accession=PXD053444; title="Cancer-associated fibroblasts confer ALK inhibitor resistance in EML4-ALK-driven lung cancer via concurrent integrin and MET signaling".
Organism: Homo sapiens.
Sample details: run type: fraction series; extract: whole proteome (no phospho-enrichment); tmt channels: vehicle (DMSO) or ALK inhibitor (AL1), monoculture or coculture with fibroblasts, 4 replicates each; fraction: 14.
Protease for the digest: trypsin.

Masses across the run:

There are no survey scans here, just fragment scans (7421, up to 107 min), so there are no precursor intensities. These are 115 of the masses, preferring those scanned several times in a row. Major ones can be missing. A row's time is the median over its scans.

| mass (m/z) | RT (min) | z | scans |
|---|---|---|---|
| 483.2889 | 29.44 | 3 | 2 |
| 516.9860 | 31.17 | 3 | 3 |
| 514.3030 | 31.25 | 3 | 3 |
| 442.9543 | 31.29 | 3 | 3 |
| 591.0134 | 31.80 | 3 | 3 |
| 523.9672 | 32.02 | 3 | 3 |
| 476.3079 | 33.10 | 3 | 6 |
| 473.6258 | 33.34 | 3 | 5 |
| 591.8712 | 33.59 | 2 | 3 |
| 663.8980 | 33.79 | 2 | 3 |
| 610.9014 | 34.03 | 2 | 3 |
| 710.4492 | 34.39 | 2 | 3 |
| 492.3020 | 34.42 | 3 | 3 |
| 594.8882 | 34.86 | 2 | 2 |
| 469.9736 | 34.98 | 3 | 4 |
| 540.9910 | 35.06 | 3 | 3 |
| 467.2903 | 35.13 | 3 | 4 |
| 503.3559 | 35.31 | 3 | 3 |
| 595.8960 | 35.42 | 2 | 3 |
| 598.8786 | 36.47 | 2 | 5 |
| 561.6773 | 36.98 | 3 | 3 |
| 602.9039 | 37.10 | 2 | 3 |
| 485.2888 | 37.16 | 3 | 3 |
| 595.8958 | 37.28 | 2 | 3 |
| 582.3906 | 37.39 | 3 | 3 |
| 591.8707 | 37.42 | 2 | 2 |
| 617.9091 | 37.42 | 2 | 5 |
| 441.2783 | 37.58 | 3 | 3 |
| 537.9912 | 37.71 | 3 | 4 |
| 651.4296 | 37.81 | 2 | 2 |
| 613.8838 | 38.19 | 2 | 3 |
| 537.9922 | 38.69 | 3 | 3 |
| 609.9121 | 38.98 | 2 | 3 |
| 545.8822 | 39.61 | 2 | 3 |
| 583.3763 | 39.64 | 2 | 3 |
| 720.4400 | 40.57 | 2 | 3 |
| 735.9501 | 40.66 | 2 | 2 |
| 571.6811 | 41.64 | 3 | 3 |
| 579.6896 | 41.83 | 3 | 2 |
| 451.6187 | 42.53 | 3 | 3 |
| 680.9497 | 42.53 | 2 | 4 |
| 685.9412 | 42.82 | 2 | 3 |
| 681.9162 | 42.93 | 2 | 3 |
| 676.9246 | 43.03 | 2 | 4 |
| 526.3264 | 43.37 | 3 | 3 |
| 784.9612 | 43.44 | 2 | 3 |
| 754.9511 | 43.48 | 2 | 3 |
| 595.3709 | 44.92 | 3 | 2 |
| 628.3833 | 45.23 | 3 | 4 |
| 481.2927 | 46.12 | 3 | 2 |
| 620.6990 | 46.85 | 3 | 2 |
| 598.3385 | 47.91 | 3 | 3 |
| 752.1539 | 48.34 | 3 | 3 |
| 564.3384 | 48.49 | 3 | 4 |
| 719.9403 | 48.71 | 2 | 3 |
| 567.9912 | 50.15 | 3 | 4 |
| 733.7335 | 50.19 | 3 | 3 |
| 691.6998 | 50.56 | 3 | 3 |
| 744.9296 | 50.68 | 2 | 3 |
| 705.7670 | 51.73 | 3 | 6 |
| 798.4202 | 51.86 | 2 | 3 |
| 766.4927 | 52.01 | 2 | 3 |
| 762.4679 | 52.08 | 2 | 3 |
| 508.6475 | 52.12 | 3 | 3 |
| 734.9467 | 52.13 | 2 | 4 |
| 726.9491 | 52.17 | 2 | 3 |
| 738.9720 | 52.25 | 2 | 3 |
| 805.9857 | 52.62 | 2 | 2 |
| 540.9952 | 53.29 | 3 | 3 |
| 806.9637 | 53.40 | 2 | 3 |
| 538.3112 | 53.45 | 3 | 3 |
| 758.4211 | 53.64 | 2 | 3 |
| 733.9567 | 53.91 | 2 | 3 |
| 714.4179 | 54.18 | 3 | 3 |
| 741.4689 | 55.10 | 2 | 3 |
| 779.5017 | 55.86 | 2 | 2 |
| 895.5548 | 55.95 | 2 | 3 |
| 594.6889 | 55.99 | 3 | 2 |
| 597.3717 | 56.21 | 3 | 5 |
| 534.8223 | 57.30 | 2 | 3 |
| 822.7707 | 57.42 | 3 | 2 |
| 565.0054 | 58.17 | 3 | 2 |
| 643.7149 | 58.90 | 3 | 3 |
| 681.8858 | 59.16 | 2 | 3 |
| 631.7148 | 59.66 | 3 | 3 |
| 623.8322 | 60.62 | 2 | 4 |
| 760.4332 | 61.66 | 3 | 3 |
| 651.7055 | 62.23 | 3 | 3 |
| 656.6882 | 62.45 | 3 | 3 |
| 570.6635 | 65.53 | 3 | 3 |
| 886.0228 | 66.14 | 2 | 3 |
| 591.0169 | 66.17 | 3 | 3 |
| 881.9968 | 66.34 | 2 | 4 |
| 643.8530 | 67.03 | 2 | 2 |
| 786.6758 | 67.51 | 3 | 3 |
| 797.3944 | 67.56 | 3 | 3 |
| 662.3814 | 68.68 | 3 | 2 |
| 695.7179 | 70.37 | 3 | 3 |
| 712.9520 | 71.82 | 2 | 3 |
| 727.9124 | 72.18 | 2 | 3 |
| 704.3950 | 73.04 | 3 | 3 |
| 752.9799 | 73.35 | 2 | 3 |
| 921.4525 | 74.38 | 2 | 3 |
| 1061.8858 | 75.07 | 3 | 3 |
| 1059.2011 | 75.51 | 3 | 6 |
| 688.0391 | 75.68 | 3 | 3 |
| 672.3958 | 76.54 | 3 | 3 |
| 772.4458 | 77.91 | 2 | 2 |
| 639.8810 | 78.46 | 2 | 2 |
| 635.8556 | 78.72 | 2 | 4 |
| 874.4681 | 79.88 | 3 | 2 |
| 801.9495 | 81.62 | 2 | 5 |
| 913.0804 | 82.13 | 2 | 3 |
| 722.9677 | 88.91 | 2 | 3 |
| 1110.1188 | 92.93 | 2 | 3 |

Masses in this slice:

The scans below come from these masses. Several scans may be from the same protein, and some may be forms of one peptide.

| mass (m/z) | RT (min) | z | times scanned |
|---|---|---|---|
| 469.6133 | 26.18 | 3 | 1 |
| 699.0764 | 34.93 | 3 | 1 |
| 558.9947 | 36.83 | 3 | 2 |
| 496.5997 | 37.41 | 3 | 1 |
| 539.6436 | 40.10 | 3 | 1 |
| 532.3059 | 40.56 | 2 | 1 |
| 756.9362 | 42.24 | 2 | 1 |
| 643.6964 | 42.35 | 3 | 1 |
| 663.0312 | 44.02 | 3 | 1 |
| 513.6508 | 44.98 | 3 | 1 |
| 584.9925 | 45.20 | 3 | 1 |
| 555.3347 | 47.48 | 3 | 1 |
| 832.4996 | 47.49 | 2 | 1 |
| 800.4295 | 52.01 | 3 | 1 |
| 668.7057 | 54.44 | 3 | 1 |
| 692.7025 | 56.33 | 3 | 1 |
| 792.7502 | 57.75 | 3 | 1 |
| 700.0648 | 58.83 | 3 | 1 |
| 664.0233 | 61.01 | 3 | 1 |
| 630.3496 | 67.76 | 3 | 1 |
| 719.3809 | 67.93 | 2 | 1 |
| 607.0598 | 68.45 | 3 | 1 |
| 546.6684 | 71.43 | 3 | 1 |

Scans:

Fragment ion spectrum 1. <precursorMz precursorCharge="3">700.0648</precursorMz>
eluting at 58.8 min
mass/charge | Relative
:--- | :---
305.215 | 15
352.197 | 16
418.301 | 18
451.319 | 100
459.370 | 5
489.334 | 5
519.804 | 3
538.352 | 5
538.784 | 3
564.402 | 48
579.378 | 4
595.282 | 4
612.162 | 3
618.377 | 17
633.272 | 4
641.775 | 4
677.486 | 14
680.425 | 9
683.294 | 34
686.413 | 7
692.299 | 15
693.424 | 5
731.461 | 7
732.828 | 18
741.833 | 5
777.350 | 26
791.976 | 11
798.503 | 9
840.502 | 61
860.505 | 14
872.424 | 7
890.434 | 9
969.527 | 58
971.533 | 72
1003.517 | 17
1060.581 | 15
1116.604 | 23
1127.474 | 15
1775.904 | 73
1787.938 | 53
Labelled peaks:
451.32 → y1
418.30 → b1
618.38 → b3
1060.58 → b7
305.22 → cleaved tag
860.51 → b5
680.43 → y3
731.46 → b4
489.33 → b2
579.38 → y2
519.80 → y6++
Top candidate: [TMTpro]-IAEIEAEMARTQK[TMTpro] - almost certain

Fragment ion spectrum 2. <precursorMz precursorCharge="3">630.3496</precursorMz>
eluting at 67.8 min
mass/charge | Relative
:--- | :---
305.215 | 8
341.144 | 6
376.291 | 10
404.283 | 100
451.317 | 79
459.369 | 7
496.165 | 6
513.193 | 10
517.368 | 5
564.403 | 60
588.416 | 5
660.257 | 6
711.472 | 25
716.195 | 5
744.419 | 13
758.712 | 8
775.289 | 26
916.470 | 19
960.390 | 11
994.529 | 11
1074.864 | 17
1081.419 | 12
Labelled peaks:
404.28 → b1
451.32 → y1
564.40 → y2
711.47 → y3
916.47 → b6
744.42 → b4
376.29 → a1
513.19 → int(PQDGD)
305.22 → cleaved tag
660.26 → int(PQDGDF)
341.14 → int(PQD)
Top candidate: [TMTpro]-VPQDGDFDFLK[TMTpro] - almost certain

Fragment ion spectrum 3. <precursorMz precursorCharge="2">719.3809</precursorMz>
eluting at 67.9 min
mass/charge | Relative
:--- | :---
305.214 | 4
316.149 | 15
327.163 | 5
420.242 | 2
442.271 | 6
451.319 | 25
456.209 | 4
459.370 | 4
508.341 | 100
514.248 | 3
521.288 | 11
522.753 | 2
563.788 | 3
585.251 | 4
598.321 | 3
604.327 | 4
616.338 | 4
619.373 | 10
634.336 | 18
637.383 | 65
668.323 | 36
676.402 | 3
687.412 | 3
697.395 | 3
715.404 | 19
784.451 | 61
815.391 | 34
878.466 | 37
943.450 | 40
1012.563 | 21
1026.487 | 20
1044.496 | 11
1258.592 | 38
Labelled peaks: none made
Top candidate: not identified

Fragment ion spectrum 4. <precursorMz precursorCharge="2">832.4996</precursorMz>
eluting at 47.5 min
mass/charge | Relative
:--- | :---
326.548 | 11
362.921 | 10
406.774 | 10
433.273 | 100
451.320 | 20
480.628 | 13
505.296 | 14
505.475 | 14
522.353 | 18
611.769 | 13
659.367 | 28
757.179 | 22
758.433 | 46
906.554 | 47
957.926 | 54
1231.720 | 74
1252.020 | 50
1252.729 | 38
Labelled peaks:
433.27 → b1
1231.72 → y9
906.55 → y6
758.43 → b4
659.37 → b3
451.32 → y1
522.35 → y2
Top candidate: [TMTpro]-QPEVPSSLAK[TMTpro] - almost certain

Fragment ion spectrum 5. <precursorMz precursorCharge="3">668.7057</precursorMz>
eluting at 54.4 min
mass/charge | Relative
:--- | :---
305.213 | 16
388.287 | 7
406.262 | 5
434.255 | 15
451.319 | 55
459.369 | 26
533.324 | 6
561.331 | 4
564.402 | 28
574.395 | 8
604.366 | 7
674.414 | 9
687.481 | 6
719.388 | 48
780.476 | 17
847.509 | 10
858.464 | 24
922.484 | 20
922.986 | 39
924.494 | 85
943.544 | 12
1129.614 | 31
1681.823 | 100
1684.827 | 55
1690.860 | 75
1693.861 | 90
Labelled peaks:
451.32 → y1
719.39 → b4
1129.61 → y6
564.40 → y2
858.46 → b5-NH3
780.48 → y4
305.21 → cleaved tag
434.26 → b1
943.54 → y5
604.37 → b3
533.32 → b2
406.26 → a1
Top candidate: [TMTpro]-EVADRWYSEIK[TMTpro] - almost certain

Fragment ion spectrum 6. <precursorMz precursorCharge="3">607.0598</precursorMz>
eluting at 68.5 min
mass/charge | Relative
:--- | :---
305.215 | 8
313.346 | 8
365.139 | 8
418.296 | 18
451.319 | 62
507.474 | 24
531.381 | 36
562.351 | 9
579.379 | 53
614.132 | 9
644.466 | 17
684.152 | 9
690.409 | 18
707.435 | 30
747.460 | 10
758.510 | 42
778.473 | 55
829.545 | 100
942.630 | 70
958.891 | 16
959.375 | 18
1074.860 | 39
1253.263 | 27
Labelled peaks:
829.55 → b5
942.63 → b6
451.32 → y1
778.47 → y4
579.38 → y2
758.51 → b4
531.38 → b2
707.44 → y3
418.30 → b1
690.41 → y3-NH3
644.47 → b3
562.35 → y2-NH3
305.22 → cleaved tag
Top candidate: [TMTpro]-IILNALVAQQK[TMTpro] - almost certain

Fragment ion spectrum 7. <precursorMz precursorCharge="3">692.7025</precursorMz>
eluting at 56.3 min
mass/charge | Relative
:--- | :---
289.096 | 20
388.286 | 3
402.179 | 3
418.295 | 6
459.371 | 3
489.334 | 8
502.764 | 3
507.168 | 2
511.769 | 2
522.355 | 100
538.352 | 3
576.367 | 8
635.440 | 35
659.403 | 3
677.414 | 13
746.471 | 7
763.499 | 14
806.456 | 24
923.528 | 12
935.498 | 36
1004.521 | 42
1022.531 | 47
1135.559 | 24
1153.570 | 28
Labelled peaks:
522.36 → y2
1022.53 → b7
1004.52 → b7-H2O
935.50 → b6
635.44 → y3
1153.57 → b8
806.46 → b5
1135.56 → b8-H2O
289.10 → int(C[Carbamidomethyl]Q)
763.50 → y4
677.41 → b4
923.53 → y5
489.33 → b2
576.37 → b3
746.47 → y4-NH3
418.30 → b1
659.40 → b4-H2O
402.18 → int(C[Carbamidomethyl]QL)
507.17 → int(SMC[Carbamidomethyl]Q)
Top candidate: [TMTpro]-LASTEESMC[Carbamidomethyl]QLAK[TMTpro] - almost certain

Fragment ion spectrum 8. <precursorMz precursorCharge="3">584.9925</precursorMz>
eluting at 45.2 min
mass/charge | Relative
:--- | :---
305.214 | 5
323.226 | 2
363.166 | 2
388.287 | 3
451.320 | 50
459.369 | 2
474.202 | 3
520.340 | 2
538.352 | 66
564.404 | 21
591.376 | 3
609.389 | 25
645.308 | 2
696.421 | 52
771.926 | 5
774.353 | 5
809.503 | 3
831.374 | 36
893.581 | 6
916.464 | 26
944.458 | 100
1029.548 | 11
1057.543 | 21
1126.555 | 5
Labelled peaks:
944.46 → b8
538.35 → y2
696.42 → y4
451.32 → y1
831.37 → b7
916.46 → a8
609.39 → y3
1057.54 → b9
1029.55 → a9
1126.56 → b10-H2O
774.35 → b6
305.21 → cleaved tag
474.20 → int(WTEG)
809.50 → y5
591.38 → y3-H2O
520.34 → y2-H2O
645.31 → b5
Top candidate: NSRWTEGLISASK[TMTpro] - almost certain

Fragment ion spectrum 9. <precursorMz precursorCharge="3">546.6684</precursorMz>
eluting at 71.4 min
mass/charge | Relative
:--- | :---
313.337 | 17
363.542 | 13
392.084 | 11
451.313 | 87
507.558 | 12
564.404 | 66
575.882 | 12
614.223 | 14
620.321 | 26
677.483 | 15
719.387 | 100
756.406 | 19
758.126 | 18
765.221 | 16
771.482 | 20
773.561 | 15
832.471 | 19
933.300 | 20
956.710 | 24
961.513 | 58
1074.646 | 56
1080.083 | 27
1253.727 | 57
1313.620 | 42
Labelled peaks:
719.39 → b4
451.31 → y1
564.40 → y2
961.51 → b6
620.32 → b3
832.47 → b5
677.48 → y3
Top candidate: [TMTpro]-ADEVLEILK[TMTpro] - almost certain

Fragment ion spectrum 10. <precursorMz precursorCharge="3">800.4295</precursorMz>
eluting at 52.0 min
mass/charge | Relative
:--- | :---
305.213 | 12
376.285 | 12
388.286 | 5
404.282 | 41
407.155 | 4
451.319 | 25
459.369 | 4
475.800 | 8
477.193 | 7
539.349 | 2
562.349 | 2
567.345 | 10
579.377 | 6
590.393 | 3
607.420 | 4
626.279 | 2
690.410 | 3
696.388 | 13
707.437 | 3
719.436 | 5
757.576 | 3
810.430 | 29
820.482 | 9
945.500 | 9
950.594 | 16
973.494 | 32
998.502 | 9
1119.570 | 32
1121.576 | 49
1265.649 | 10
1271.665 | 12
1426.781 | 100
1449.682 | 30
Labelled peaks:
1426.78 → y9
404.28 → b1
973.49 → b5
1449.68 → b9
810.43 → b4
451.32 → y1
950.59 → y5
696.39 → b3
376.29 → a1
305.21 → cleaved tag
567.35 → b2
820.48 → y4-NH3
998.50 → y13++
945.50 → a5
475.80 → y5++
477.19 → int(PTYD)
719.44 → y3-NH3
407.16 → int(YEN)
607.42 → y2
590.39 → y2-NH3
539.35 → a2
Top candidate: [TMTpro]-VYENYPTYDLTERK[TMTpro] - almost certain

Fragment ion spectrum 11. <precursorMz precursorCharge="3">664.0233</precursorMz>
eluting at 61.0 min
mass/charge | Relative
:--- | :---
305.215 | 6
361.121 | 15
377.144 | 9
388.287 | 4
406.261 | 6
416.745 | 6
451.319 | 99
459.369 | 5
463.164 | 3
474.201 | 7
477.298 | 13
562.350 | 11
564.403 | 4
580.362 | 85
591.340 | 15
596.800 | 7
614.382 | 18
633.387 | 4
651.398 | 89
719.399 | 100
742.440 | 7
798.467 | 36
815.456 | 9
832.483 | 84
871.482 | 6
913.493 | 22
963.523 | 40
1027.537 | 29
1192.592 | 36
Labelled peaks:
719.40 → b4
451.32 → y1
651.40 → y3
580.36 → y2
832.48 → b5
963.52 → b6
798.47 → y4
1192.59 → b8
1027.54 → y6
913.49 → y5
591.34 → b3
477.30 → b2
562.35 → y2-H2O
815.46 → b5-NH3
377.14 → int(NDF)
474.20 → int(LMND)
305.22 → cleaved tag
406.26 → b1
633.39 → y3-H2O
Top candidate: [TMTpro]-TANQLMNDFAEK[TMTpro] - almost certain

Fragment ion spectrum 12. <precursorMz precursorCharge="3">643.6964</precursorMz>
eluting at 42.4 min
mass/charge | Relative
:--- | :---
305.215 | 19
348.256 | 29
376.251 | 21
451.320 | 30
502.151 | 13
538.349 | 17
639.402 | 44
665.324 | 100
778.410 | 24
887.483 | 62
Labelled peaks:
665.32 → b3
639.40 → y3
451.32 → y1
348.26 → a1
778.41 → b4
376.25 → b1
305.22 → cleaved tag
538.35 → y2
Top candidate: [TMTpro]-AC[Carbamidomethyl]EIRDQITSK[TMTpro] - almost certain

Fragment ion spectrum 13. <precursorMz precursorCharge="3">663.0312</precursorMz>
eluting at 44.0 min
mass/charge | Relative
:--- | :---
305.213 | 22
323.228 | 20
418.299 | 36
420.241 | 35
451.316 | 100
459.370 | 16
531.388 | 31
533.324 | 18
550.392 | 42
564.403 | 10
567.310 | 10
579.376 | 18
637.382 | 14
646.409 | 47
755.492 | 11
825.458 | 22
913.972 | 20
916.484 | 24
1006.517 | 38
Labelled peaks:
451.32 → y1
646.41 → b3
1006.52 → b6
420.24 → b1
825.46 → y5
305.21 → cleaved tag
533.32 → b2
637.38 → y3
Top candidate: [TMTpro]-DLLMNDRSTGEK[TMTpro] - almost certain

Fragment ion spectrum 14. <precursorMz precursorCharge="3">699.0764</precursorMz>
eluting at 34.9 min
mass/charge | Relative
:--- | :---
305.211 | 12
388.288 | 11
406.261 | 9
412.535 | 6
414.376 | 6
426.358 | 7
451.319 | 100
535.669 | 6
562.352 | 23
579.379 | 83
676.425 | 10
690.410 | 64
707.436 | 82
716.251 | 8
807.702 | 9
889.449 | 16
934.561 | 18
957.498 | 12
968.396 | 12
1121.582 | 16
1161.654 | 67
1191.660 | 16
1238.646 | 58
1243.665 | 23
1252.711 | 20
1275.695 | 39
Labelled peaks:
451.32 → y1
579.38 → y2
707.44 → y3
1161.65 → b9
690.41 → y3-NH3
1275.70 → b10
562.35 → y2-NH3
934.56 → y5
1191.66 → y8
Top candidate: [TMTpro]-RTVTAAGAENIQQK[TMTpro] - highly likely

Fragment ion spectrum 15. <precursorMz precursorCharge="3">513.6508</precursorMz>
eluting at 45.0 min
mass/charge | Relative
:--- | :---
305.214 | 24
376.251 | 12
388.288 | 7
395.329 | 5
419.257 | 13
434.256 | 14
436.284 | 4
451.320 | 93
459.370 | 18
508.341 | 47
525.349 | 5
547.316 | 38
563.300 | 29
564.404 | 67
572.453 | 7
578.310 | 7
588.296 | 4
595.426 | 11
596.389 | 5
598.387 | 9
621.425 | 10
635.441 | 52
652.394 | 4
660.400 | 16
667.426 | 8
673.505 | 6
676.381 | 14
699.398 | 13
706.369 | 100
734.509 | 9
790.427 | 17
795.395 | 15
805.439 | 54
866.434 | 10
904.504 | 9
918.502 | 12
Labelled peaks:
706.37 → b4
451.32 → y1
564.40 → y2
805.44 → b5
635.44 → y3
305.21 → cleaved tag
434.26 → b1
904.50 → b6
734.51 → y4
578.31 → b3
Top candidate: [TMTpro]-ESGQVVAIK[TMTpro] - almost certain

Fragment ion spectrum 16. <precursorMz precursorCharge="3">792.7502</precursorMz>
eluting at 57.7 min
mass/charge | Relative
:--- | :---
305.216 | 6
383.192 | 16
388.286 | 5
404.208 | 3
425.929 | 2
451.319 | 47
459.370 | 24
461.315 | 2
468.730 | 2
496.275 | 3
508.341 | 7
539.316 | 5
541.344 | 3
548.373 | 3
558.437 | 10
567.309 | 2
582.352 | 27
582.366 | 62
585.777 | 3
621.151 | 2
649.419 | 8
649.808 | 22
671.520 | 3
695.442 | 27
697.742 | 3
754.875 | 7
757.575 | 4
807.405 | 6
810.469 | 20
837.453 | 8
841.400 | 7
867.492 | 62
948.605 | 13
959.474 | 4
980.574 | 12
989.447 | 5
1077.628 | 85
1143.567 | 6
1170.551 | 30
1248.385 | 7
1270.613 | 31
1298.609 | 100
Labelled peaks:
1298.61 → b8
1077.63 → y7
867.49 → y5
451.32 → y1
1270.61 → a8
1170.55 → b7
695.44 → y3
649.81 → b8++
810.47 → y4
383.19 → int(PLGD)
980.57 → y6
754.88 → b10++
807.41 → b4
305.22 → cleaved tag
539.32 → y7++
404.21 → b4++
496.28 → int(PLGDI)
585.78 → b7++
468.73 → b5++
461.32 → b1
Top candidate: [TMTpro]-RAC[Carbamidomethyl]DESFQPLGDIMK[TMTpro] with an M+1 precursor - almost certain

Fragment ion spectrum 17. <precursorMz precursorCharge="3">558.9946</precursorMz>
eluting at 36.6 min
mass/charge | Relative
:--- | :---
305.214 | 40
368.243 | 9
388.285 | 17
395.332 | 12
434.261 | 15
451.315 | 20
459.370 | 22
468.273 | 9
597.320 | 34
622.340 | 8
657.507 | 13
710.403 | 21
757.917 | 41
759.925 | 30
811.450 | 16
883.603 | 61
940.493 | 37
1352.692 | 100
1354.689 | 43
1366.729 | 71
Labelled peaks:
305.21 → cleaved tag
940.49 → b5
597.32 → b2
710.40 → b3
451.32 → y1
811.45 → b4
468.27 → b1
368.24 → y3++
Top candidate: [TMTpro]-YEITEQRK[TMTpro] - almost certain

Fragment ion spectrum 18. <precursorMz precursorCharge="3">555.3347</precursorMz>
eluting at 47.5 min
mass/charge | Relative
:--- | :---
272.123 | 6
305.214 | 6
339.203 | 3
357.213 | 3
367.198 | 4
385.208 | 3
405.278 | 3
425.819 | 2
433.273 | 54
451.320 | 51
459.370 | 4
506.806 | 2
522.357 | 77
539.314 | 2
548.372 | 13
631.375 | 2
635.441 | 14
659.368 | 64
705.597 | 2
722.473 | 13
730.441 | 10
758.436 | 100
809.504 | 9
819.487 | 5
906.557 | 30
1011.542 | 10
Same neutral mass as scan 4, at another charge and at about the same time. Shared peaks include that scan's b1, b3, b4, y1, y2 and y6.
Labelled peaks:
758.44 → b4
522.36 → y2
659.37 → b3
433.27 → b1
451.32 → y1
906.56 → y6
635.44 → y3
722.47 → y4
730.44 → a4
1011.54 → b7-H2O
809.50 → y5
305.21 → cleaved tag
272.12 → int(PSS)
405.28 → a1
385.21 → int(PSSL)
631.38 → a3
Top candidate: [TMTpro]-QPEVPSSLAK[TMTpro] - almost certain

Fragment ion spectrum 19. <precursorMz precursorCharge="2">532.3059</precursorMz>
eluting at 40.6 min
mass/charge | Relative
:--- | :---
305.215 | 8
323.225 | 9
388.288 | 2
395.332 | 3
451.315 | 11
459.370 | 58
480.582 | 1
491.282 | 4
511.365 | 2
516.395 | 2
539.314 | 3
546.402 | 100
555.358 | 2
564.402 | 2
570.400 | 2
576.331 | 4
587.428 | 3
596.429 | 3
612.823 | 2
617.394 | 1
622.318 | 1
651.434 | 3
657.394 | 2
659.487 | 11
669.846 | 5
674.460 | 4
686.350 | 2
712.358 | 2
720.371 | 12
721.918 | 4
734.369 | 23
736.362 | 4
Labelled peaks: none made
Top candidate: unassigned

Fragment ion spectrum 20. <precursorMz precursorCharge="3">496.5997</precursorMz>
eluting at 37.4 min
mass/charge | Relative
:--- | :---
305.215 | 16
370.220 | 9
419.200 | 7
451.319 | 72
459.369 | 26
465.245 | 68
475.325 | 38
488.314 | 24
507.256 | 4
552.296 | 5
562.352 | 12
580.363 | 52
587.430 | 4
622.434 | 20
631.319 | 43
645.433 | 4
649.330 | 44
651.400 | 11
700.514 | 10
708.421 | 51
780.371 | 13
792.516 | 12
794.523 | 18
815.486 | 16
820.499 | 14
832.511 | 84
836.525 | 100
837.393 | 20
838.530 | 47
Labelled peaks:
451.32 → y1
465.25 → b1
580.36 → y2
708.42 → y4
649.33 → b3
631.32 → b3-H2O
837.39 → b5
305.22 → cleaved tag
780.37 → b4
562.35 → y2-H2O
651.40 → y3
Top candidate: [TMTpro]-C[Carbamidomethyl]PSMGAEK[TMTpro] - almost certain

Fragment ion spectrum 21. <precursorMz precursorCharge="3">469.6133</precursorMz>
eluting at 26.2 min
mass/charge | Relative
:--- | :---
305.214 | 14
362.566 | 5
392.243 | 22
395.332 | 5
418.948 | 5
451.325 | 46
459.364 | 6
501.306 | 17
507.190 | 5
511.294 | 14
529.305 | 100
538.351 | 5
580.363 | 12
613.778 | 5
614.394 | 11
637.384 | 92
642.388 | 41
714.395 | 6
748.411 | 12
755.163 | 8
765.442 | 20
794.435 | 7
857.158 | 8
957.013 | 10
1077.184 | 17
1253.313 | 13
Labelled peaks:
529.31 → b2
637.38 → y3
451.33 → y1
642.39 → b3
392.24 → b1
765.44 → y4
501.31 → a2
511.29 → b2-H2O
305.21 → cleaved tag
580.36 → y2
748.41 → y4-NH3
614.39 → a3
Top candidate: [TMTpro]-SHLQGEK[TMTpro] - almost certain

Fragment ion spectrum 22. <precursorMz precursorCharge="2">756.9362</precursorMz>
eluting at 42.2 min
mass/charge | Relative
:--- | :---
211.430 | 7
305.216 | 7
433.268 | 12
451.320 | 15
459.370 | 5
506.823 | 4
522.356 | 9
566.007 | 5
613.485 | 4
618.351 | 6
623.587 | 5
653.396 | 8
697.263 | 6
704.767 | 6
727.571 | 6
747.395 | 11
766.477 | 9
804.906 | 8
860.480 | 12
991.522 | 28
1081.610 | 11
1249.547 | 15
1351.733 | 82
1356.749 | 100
Labelled peaks:
991.52 → b6
451.32 → y1
860.48 → b5
433.27 → b1
747.40 → b4
766.48 → y4
522.36 → y2
653.40 → y3
305.22 → cleaved tag
618.35 → b3
Top candidate: [TMTpro]-QGQELMAK[TMTpro] - almost certain

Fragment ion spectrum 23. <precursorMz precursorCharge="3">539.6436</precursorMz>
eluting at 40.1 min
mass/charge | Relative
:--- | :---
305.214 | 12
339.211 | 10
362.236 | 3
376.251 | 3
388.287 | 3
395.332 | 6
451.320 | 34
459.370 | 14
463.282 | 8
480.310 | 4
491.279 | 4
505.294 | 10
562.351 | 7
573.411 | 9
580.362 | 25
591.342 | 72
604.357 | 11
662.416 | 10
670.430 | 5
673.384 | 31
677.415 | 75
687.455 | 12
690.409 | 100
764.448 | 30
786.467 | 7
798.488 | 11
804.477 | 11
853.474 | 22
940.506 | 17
Labelled peaks:
690.41 → b4
677.42 → y3
591.34 → b3
451.32 → y1
673.38 → b4-NH3
764.45 → y4
580.36 → y2
853.47 → b5
940.51 → b6
305.21 → cleaved tag
662.42 → a4
339.21 → y3++
463.28 → b2
562.35 → y2-H2O
362.24 → b1
Top candidate: [TMTpro]-GTQVYSPEK[TMTpro] - almost certain

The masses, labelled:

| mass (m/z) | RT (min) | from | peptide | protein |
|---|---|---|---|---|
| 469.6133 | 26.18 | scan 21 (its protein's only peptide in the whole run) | [TMTpro]-SHLQGEK[TMTpro] | SPECC1 (rests on one peptide) |
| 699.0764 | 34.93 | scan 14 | [TMTpro]-RTVTAAGAENIQQK[TMTpro] | PDS5A |
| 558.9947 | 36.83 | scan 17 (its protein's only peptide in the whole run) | [TMTpro]-YEITEQRK[TMTpro] | RPL6 (rests on one peptide) |
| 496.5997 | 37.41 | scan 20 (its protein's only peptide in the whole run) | [TMTpro]-C[Carbamidomethyl]PSMGAEK[TMTpro] | NMT1 (rests on one peptide) |
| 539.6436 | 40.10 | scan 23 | [TMTpro]-GTQVYSPEK[TMTpro] | SNRNP200 |
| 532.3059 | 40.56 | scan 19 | no label | - |
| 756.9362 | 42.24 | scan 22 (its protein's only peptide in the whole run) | [TMTpro]-QGQELMAK[TMTpro] | H6PD (rests on one peptide) |
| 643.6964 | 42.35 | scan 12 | [TMTpro]-AC[Carbamidomethyl]EIRDQITSK[TMTpro] | RAD50 |
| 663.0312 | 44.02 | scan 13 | [TMTpro]-DLLMNDRSTGEK[TMTpro] | PDS5A |
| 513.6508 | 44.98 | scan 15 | [TMTpro]-ESGQVVAIK[TMTpro] | STK3 |
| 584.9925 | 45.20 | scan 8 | NSRWTEGLISASK[TMTpro] | HIP1 (or a close relative) |
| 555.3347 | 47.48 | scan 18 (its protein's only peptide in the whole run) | [TMTpro]-QPEVPSSLAK[TMTpro] | NIBAN1 (rests on one peptide) |
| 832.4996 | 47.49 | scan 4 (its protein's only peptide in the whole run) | [TMTpro]-QPEVPSSLAK[TMTpro] | NIBAN1 (rests on one peptide) |
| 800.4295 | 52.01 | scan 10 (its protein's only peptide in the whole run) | [TMTpro]-VYENYPTYDLTERK[TMTpro] | DEK (rests on one peptide) |
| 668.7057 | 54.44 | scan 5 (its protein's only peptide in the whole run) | [TMTpro]-EVADRWYSEIK[TMTpro] | GLIPR2 (rests on one peptide) |
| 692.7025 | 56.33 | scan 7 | [TMTpro]-LASTEESMC[Carbamidomethyl]QLAK[TMTpro] | HIP1 |
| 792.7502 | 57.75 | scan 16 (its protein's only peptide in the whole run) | [TMTpro]-RAC[Carbamidomethyl]DESFQPLGDIMK[TMTpro] with an M+1 precursor | GIGYF2 (rests on one peptide) |
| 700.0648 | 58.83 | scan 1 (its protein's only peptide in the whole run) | [TMTpro]-IAEIEAEMARTQK[TMTpro] | DRG1 (rests on one peptide) |
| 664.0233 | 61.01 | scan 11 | [TMTpro]-TANQLMNDFAEK[TMTpro] | RAD50 |
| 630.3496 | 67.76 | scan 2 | [TMTpro]-VPQDGDFDFLK[TMTpro] | STK3 |
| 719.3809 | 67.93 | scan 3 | no label | - |
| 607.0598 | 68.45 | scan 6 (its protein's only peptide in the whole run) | [TMTpro]-IILNALVAQQK[TMTpro] | LPGAT1 (rests on one peptide) |
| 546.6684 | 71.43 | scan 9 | [TMTpro]-ADEVLEILK[TMTpro] | SNRNP200 |

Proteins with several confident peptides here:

- Scans 2 and 15: 2 peptides of Serine/threonine-protein kinase 3 (STK3, Q13188). These scans cover residues 48-56 and 431-441 of its 491 residues.
- Scans 7 and 8: 2 peptides of Huntingtin-interacting protein 1 (HIP1, O00291). These scans cover residues 605-617 and 865-877 of its 1037 residues. 1 of the peptides could also come from a close relative.
- Scans 9 and 23: 2 peptides of U5 small nuclear ribonucleoprotein 200 kDa helicase (SNRNP200, O75643). These scans cover residues 286-294 and 830-838 of its 2136 residues.
- Scans 11 and 12: 2 peptides of DNA repair protein RAD50 (RAD50, Q92878). These scans cover residues 220-230 and 410-421 of its 1312 residues.
- Scans 13 and 14: 2 peptides of Sister chromatid cohesion protein PDS5 homolog A (PDS5A, Q29RF7). These scans cover residues 806-817 and 1239-1252 of its 1337 residues.